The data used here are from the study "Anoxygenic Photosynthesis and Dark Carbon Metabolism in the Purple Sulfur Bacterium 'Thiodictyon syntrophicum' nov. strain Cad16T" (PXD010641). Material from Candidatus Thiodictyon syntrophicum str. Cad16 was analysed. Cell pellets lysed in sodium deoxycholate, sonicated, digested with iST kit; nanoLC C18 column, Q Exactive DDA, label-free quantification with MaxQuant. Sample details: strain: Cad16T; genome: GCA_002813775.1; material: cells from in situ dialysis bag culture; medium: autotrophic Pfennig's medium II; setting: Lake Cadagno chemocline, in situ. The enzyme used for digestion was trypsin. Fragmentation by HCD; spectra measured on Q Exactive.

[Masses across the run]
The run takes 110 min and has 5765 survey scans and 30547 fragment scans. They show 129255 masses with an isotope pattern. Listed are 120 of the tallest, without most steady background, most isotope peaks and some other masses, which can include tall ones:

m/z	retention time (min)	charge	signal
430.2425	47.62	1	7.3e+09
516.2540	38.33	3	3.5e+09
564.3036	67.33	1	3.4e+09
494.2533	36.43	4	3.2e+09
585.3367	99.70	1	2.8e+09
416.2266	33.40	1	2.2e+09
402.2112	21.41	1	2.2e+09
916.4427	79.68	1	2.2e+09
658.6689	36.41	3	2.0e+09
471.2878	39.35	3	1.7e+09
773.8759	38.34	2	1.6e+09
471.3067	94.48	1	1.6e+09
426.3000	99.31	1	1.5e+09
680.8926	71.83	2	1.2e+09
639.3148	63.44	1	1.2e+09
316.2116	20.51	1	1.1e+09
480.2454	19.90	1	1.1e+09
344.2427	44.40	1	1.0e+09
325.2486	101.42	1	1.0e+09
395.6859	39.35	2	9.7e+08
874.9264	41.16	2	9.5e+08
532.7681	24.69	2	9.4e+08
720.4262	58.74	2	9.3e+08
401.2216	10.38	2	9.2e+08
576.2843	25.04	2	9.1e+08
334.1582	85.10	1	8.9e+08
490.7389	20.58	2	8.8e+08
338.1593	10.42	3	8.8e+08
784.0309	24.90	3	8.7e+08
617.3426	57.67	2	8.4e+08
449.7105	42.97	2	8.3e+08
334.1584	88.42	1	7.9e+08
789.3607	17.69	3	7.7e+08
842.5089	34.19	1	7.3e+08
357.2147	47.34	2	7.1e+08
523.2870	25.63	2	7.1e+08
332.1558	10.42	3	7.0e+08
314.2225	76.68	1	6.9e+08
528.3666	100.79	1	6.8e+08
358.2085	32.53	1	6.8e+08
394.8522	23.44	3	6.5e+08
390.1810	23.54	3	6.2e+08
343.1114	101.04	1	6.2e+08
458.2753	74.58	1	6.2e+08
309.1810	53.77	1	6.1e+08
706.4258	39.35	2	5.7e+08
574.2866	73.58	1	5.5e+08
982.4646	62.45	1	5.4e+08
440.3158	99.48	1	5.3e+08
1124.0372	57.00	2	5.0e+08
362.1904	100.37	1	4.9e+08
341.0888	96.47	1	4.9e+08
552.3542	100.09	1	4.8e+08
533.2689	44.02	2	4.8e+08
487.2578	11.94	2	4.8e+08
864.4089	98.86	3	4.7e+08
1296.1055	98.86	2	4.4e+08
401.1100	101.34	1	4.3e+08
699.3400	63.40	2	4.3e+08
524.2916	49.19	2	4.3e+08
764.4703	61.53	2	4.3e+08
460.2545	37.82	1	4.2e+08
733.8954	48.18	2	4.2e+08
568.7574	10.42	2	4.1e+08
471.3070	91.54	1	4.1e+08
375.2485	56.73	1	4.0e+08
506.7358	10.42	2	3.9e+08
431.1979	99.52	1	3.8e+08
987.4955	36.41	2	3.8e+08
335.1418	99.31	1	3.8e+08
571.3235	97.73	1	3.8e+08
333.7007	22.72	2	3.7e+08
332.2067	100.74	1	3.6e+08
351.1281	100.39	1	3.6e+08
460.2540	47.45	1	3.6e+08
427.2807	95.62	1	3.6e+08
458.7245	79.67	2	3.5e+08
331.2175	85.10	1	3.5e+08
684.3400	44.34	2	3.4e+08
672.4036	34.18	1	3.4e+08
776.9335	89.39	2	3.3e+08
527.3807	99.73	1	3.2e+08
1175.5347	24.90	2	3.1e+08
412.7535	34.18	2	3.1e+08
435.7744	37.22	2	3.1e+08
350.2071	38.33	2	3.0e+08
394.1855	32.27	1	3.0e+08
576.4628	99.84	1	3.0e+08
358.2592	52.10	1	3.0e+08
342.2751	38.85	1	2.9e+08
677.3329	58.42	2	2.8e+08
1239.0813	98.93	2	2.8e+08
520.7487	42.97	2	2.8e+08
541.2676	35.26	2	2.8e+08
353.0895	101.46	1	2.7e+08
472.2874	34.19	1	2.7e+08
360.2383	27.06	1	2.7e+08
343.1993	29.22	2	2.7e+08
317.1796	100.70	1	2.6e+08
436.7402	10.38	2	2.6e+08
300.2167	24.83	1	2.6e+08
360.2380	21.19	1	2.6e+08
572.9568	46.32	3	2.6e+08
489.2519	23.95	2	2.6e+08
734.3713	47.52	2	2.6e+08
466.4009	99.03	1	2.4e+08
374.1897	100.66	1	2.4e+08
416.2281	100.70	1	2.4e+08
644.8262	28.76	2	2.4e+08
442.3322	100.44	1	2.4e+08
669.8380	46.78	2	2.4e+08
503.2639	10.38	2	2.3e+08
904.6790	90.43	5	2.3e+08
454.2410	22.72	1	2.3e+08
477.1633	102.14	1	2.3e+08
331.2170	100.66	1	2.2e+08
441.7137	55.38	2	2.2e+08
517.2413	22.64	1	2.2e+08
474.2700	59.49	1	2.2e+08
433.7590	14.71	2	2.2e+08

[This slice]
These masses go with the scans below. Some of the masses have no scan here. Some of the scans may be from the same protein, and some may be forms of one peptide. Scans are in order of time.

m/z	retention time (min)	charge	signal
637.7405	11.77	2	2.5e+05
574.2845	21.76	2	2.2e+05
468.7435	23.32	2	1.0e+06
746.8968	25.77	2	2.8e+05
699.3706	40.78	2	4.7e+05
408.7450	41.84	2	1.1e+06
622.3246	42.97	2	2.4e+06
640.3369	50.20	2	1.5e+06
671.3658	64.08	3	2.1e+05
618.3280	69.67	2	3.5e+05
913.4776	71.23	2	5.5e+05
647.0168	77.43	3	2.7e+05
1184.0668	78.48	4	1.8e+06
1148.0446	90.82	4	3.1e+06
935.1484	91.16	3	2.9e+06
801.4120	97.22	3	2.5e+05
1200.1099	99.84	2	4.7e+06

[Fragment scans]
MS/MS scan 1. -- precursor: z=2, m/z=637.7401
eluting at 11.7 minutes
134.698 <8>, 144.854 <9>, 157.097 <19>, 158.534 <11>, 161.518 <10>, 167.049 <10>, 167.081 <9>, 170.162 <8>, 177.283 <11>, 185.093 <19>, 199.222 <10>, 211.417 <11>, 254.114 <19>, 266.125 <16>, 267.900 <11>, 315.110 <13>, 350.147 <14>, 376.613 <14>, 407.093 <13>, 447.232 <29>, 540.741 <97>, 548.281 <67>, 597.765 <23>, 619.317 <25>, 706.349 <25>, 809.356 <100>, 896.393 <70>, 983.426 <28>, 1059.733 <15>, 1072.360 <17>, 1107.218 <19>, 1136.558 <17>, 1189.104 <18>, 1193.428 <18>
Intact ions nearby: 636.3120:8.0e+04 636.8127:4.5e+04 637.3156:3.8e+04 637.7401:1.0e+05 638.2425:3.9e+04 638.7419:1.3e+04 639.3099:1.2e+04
Fragment annotation: none
Sequence: no confident match

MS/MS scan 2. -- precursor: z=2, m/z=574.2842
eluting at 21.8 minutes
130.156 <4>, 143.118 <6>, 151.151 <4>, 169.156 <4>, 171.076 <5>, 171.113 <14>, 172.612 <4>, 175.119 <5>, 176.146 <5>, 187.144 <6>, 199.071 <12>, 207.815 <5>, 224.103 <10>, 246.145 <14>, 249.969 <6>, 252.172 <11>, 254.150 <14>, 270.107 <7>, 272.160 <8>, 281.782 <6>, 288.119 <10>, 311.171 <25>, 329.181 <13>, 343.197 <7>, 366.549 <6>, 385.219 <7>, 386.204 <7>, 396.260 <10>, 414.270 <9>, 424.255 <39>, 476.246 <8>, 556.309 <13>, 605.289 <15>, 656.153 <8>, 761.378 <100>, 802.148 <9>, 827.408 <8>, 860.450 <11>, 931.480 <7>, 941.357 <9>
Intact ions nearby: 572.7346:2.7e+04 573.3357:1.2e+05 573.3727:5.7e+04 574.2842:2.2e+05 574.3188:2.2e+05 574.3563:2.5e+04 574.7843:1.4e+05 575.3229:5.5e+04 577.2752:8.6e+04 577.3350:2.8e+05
Fragment annotation:
  175.119 y1+
  199.071 b2-H2O+
  270.107 b3-H2O+
  288.119 b3+
  476.246 y4+
  605.289 y5+
  761.378 y7+
  860.450 y8+
  931.480 y9+
Sequence: ESAVGVETAER
Conf.: 99%

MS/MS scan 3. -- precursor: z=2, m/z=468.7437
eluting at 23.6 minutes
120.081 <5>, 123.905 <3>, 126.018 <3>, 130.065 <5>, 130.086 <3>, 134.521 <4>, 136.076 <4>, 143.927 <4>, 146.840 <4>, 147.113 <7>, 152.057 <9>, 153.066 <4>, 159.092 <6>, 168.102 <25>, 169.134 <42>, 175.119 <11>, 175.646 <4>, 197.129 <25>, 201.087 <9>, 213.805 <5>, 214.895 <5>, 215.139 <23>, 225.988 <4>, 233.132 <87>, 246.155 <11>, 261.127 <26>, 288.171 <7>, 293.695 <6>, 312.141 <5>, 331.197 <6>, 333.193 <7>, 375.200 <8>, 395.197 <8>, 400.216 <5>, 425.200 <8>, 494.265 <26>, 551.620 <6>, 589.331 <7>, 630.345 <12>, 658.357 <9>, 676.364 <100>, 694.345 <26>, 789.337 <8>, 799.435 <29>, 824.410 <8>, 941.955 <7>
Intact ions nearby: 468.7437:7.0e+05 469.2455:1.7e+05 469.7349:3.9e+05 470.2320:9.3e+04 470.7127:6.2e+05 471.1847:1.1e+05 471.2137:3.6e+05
Fragment annotation:
  175.119 y1+
  197.129 b2-CH4SO+
  201.087 internal-EA
  215.139 internal-TL
  233.132 a2+
  246.155 y2+
  261.127 b2+
  375.200 y3+
  589.331 y5+
  658.357 y6-H2O+
  676.364 y6+
Sequence: M[Oxidation]LSTLEAR
Conf.: 75%

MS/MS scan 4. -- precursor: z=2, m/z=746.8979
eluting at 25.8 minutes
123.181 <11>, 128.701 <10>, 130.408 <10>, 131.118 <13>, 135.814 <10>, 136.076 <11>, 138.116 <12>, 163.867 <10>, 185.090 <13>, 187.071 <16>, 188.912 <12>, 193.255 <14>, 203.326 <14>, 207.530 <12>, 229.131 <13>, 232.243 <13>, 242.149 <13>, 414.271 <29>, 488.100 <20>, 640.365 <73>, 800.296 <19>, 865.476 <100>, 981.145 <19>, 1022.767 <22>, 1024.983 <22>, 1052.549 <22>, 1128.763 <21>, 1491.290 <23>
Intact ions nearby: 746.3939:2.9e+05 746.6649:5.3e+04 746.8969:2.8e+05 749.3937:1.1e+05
Fragment annotation:
  242.149 b2+
  414.271 y4+
  640.365 y6+
  865.476 y8+
Sequence: LQQAGEPQPEPVAK via the M+1 peak
Conf.: 85%

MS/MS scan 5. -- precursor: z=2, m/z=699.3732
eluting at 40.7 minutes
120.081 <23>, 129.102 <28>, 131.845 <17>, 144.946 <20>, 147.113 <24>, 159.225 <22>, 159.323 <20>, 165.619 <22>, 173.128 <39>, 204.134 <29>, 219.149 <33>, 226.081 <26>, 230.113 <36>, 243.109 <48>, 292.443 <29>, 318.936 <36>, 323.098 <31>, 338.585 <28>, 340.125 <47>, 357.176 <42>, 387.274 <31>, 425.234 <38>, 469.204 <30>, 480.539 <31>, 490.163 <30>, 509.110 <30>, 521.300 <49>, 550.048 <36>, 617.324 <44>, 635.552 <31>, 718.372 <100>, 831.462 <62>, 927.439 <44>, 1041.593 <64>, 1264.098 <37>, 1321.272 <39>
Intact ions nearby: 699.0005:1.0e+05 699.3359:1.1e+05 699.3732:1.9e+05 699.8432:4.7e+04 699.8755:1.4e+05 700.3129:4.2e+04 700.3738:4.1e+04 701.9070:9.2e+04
Fragment annotation:
  129.102 y1-H2O+
  147.113 y1+
  204.134 y2+
  226.081 b2-NH3+
  243.109 b2+
  340.125 b3-NH3+
  357.176 internal-EAGV
  521.300 y11++
  617.324 y7+
  718.372 y8+
  831.462 y9+
  1041.593 y11+
Sequence: QNNPILTGEAGVGK
Conf.: 99%

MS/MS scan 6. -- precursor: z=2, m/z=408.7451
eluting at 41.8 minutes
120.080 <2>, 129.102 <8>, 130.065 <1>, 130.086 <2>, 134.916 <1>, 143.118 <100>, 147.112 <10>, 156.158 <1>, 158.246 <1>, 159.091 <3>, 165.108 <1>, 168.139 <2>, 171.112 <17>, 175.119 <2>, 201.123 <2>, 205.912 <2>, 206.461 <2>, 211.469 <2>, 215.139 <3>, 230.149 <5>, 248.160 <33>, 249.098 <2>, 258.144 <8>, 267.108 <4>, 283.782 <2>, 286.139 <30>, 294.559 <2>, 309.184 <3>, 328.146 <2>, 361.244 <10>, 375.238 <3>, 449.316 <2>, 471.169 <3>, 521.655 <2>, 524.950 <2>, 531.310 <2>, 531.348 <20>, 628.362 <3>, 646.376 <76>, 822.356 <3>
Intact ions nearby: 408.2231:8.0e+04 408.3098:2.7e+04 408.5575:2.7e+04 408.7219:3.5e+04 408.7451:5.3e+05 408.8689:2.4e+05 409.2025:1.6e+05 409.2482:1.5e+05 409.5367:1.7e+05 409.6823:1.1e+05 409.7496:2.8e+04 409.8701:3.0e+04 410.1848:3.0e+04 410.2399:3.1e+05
Fragment annotation:
  129.102 y1-H2O+
  130.086 y1-NH3+
  143.118 a2+
  147.112 y1+
  171.112 b2+
  215.139 internal-IT
  230.149 y2-H2O+
  248.160 y2+
  258.144 a3+
  286.139 b3+
  361.244 y3+
  531.348 y5+
  628.362 y6-H2O+
  646.376 y6+
Sequence: GIDGLITK
Conf.: 99%

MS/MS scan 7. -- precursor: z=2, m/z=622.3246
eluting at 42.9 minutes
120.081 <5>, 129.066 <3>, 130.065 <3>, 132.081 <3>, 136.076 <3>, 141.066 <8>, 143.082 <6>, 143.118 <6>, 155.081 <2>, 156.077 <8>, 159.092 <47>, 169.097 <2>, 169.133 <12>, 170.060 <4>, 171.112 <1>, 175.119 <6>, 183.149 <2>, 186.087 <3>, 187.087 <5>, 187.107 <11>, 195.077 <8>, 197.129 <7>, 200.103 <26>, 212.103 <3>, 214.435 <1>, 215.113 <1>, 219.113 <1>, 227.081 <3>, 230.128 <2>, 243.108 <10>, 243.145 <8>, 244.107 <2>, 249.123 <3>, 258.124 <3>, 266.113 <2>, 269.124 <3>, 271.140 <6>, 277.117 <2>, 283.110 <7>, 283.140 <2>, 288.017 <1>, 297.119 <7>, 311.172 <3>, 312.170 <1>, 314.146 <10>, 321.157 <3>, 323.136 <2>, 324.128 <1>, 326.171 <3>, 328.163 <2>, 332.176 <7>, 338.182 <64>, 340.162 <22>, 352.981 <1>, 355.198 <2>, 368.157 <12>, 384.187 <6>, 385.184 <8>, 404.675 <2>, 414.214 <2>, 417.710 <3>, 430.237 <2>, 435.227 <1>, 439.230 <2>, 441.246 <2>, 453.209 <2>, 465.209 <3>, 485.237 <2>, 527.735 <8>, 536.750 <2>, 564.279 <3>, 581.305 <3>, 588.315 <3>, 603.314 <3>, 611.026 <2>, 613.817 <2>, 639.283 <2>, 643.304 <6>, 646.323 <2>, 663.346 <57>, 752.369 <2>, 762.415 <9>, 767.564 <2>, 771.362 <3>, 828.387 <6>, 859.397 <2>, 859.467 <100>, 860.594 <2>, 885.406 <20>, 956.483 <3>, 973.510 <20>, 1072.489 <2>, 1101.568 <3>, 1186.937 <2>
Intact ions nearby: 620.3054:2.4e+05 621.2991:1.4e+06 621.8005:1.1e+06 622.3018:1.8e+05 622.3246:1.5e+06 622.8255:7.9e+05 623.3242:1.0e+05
Fragment annotation:
  129.066 internal-AG
  136.076 Y immonium
  143.082 b2+
  169.133 internal-PV-CO
  175.119 y1+
  186.087 internal-AN
  197.129 internal-PV
  200.103 b3+
  212.103 internal-NP
  243.108 internal-GAN
  243.145 a4+
  271.140 b4+
  283.140 internal-ANP
  311.172 internal-NPV
  314.146 internal-AGAN
  321.157 y2-NH3+
  326.171 internal-PID
  338.182 y2+
  340.162 internal-GANP
  368.157 b5-NH3+
  385.184 b5+
  430.237 y7++
  453.209 y3+
  465.209 b6-NH3+
  564.279 b7-NH3+
  581.305 b7+
  613.817 precursor-NH3++
  646.323 y5-NH3+
  663.346 y5+
  762.415 y6+
  859.467 y7+
  956.483 y8-NH3+
  973.510 y8+
  1101.568 y10+
Sequence: AAGANPVPIDYR
Conf.: 99%

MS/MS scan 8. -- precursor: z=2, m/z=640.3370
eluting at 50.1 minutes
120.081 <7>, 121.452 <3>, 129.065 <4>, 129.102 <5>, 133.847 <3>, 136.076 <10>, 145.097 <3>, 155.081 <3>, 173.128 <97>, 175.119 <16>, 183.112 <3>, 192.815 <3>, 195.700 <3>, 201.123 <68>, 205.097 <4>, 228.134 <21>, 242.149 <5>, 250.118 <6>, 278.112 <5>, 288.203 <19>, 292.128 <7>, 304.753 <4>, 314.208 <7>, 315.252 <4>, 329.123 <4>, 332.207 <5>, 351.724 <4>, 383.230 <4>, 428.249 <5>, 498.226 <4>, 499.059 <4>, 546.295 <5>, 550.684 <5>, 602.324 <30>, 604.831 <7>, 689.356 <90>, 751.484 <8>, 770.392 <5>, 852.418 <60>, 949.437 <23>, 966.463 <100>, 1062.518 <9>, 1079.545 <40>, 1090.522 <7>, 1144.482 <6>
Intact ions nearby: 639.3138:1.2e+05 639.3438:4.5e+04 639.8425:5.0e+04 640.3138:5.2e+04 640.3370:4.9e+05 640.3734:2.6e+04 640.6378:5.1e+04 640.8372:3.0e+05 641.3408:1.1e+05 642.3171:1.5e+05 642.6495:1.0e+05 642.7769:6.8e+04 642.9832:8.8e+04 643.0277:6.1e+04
Fragment annotation:
  136.076 Y immonium
  173.128 a2+
  175.119 y1+
  183.112 b2-H2O+
  201.123 b2+
  228.134 internal-LN
  250.118 internal-NY-CO
  278.112 internal-NY
  288.203 y2+
  314.208 b3+
  428.249 b4+
  602.324 y5+
  689.356 y6+
  852.418 y7+
  949.437 y8-NH3+
  966.463 y8+
  1062.518 y9-NH3+
  1079.545 y9+
Sequence: SLLNYSGQEIR
Conf.: 99%

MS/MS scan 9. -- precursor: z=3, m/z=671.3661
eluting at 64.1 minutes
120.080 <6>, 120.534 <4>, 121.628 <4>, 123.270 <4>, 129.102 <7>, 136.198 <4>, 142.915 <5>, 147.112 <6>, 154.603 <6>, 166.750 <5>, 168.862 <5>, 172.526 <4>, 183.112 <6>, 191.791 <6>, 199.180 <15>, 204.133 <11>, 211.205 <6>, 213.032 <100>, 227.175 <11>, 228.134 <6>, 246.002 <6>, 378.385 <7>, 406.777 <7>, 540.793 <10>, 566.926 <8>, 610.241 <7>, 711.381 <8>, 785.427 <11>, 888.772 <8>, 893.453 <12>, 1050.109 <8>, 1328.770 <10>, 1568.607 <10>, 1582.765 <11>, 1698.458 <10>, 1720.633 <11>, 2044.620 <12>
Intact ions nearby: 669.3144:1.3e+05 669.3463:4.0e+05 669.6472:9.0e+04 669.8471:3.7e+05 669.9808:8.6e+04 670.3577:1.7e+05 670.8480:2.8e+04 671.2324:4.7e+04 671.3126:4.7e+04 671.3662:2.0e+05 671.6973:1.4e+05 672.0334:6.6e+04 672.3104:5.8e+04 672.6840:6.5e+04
Fragment annotation:
  120.080 F immonium
  129.102 y1-H2O+
  147.112 y1+
  199.180 a2+
  204.133 y2+
  227.175 b2+
  228.134 internal-AVG
  540.793 y10++
  711.381 b12-NH3++
  785.427 y14++
  893.453 y16++
Sequence: LLSEFQLTHQQIAEAVGK
Conf.: 90%

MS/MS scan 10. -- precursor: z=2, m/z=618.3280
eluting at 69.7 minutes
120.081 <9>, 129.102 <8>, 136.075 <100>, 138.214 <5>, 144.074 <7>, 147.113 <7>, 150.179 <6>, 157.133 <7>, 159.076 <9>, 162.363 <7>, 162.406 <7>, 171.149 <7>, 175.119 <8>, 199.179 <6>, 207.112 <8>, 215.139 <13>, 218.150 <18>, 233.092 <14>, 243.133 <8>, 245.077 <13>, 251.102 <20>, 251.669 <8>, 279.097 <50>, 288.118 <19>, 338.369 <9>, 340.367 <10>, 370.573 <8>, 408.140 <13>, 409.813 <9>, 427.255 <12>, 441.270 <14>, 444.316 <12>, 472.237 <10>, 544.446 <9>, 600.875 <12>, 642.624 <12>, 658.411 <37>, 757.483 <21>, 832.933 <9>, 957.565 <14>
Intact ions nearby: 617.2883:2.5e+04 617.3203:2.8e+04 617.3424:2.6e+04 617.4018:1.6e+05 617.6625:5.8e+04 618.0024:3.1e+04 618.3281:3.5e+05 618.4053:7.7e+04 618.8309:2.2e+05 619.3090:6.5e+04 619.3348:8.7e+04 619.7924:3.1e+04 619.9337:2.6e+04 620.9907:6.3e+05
Fragment annotation:
  129.102 y1-H2O+
  136.075 Y immonium
  147.113 y1+
  218.150 y2+
  245.077 internal-DE
  251.102 a2+
  279.097 b2+
  408.140 b3+
  427.255 internal-VVDL
  441.270 internal-VDLI
  444.316 y4+
  658.411 y6+
  757.483 y7+
  957.565 y9+
Sequence: YDEAVVDLIAK
Conf.: 99%

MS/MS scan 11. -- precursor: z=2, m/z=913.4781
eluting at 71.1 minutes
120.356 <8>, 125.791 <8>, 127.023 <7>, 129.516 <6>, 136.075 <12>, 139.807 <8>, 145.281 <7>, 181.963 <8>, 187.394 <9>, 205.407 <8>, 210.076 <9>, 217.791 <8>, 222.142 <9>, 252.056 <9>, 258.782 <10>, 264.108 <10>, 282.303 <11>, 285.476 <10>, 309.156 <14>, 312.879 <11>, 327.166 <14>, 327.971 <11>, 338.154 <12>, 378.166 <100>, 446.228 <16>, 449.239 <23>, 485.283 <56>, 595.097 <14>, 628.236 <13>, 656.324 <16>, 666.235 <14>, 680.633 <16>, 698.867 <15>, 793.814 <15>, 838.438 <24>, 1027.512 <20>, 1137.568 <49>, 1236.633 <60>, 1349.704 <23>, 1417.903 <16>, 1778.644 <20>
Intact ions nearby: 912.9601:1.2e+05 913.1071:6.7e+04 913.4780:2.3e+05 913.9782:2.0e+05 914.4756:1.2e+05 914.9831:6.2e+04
Fragment annotation:
  136.075 Y immonium
  378.166 b3+
  838.438 y7+
  1137.568 y10+
  1236.633 y11+
  1349.704 y12+
Sequence: VYDVIVNNASLVSNYR
Conf.: 90%

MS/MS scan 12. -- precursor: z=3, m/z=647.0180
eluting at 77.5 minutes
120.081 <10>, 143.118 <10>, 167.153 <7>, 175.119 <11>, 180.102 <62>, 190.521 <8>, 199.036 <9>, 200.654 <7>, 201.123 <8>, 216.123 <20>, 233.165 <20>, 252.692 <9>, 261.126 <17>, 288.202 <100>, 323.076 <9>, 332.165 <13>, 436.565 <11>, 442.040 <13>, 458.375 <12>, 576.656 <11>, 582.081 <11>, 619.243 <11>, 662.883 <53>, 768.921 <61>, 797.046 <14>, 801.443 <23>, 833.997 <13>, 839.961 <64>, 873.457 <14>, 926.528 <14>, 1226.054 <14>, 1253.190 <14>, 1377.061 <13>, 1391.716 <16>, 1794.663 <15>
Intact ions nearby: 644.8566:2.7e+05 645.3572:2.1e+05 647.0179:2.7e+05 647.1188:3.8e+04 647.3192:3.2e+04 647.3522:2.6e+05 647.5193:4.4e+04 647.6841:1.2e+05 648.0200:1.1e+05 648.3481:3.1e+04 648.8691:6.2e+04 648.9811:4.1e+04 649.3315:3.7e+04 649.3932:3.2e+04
Fragment annotation:
  175.119 y1+
  261.126 b2+
  288.202 y2+
  332.165 b3+
  662.883 y11++
  839.961 y15++
  926.528 y8+
Sequence: LM[Oxidation]AAPDERIPEILADIR
Conf.: 90%

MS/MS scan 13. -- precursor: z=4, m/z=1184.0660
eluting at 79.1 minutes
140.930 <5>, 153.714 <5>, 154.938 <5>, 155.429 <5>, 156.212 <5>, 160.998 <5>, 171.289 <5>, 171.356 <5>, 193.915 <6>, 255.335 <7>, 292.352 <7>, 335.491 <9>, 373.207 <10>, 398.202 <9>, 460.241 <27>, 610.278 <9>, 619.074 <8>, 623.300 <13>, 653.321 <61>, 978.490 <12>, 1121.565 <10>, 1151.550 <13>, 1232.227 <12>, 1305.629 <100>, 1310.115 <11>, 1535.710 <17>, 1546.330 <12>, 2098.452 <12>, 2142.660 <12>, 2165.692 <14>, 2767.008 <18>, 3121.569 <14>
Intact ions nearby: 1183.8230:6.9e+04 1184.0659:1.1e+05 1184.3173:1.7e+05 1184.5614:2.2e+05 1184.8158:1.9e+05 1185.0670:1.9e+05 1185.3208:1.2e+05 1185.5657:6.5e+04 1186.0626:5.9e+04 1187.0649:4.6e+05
Fragment annotation: none
Sequence: unassigned

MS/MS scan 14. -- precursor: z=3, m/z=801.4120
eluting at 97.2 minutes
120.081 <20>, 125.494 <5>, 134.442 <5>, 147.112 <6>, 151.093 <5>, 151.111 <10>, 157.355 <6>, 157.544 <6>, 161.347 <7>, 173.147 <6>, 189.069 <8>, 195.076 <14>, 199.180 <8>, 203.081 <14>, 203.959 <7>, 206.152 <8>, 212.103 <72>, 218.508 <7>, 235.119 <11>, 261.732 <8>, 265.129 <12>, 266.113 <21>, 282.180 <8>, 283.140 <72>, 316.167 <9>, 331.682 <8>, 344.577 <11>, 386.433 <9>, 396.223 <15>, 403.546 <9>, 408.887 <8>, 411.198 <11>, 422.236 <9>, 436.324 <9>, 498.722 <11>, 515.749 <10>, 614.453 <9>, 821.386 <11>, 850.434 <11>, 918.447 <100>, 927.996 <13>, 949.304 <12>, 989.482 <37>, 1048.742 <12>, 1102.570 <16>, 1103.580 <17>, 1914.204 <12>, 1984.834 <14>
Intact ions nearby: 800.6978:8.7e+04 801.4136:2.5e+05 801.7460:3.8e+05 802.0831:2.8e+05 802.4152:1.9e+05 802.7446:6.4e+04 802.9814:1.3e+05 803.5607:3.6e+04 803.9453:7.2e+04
Fragment annotation:
  120.081 F immonium
  147.112 y1+
  189.069 internal-GM
  195.076 b2-NH3+
  212.103 b2+
  235.119 internal-PH
  265.129 b3-H2O+
  266.113 b3-NH3+
  282.180 internal-PAI
  283.140 b3+
  396.223 b4+
  411.198 y6++
  422.236 y3+
  821.386 y6+
  918.447 y7+
  989.482 y8+
  1102.570 y9+
  1103.580 y9+ iso1
Sequence: NPAIIFGMVDEILAPHFDFQK
Conf.: 90%

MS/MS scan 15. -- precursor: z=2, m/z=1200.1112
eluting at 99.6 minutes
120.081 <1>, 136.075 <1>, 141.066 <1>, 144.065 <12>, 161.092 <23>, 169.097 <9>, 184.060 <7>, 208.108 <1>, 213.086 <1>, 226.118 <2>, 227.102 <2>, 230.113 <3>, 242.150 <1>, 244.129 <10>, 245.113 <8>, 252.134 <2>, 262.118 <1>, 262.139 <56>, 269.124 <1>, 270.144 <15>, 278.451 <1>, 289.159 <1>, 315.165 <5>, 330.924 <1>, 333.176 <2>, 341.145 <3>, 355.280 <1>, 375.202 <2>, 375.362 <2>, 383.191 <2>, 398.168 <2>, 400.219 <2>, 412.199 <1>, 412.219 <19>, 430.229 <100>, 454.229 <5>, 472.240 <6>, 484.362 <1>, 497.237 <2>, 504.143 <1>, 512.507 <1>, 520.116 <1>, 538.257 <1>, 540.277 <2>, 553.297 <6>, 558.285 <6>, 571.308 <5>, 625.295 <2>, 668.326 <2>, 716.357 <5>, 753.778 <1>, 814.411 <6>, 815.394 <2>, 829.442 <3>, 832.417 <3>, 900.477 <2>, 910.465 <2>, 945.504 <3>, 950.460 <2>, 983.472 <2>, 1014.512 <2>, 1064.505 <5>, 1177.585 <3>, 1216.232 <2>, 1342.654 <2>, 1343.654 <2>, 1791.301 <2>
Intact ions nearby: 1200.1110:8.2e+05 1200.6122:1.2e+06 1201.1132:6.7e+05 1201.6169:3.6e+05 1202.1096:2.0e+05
Fragment annotation: none
Sequence: not identified

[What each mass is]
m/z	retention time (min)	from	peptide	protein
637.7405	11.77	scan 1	unknown	-
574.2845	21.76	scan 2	ESAVGVETAER	ClpV1 family T6SS ATPase (A0A2K8UJ82)
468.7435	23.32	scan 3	M[Oxidation]LSTLEAR (uncertain)	Toluene tolerance protein (A0A2K8U2Q7), if the peptide is right
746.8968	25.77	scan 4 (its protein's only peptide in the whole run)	LQQAGEPQPEPVAK via the M+1 peak	Probable chromosome-partitioning protein ParB (A0A2K8UG86) (rests on one peptide)
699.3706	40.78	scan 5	QNNPILTGEAGVGK	ClpV1 family T6SS ATPase (A0A2K8UJ82)
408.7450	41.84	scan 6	GIDGLITK	Toluene tolerance protein (A0A2K8U2Q7)
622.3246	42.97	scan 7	AAGANPVPIDYR	Toluene tolerance protein (A0A2K8U2Q7)
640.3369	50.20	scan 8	SLLNYSGQEIR	Toluene tolerance protein (A0A2K8U2Q7)
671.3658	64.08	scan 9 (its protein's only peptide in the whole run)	LLSEFQLTHQQIAEAVGK	Probable chromosome-partitioning protein ParB (A0A2K8UG86) (rests on one peptide)
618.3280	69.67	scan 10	YDEAVVDLIAK	ClpV1 family T6SS ATPase (A0A2K8UJ82)
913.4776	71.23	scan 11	VYDVIVNNASLVSNYR	Toluene tolerance protein (A0A2K8U2Q7)
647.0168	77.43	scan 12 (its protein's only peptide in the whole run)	LM[Oxidation]AAPDERIPEILADIR	ABC transporter domain-containing protein (A0A2K8UG49) (rests on one peptide)
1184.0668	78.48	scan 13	unknown	-
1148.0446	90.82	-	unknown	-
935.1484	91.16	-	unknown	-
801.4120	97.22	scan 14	NPAIIFGMVDEILAPHFDFQK	Toluene tolerance protein (A0A2K8U2Q7)
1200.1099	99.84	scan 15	unknown	-

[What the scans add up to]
- Scans 2, 5 and 10: 3 peptides of ClpV1 family T6SS ATPase (THSYN_32580, A0A2K8UJ82, Candidatus Thiodictyon). These scans cover residues 232-245, 465-475 and 850-860 of its 916 residues.
- Scans 4 and 9: 2 peptides of Probable chromosome-partitioning protein ParB (THSYN_28970, A0A2K8UG86, Candidatus Thiodictyon). These scans cover residues 156-173 and 240-253 of its 305 residues.
- Scans 6, 7, 8, 11 and 14: 5 peptides of Toluene tolerance protein (THSYN_02090, A0A2K8U2Q7, Candidatus Thiodictyon). These scans cover residues 54-74, 110-120, 141-152, 162-177 and 188-195 of its 205 residues. Scan 3 may belong here too.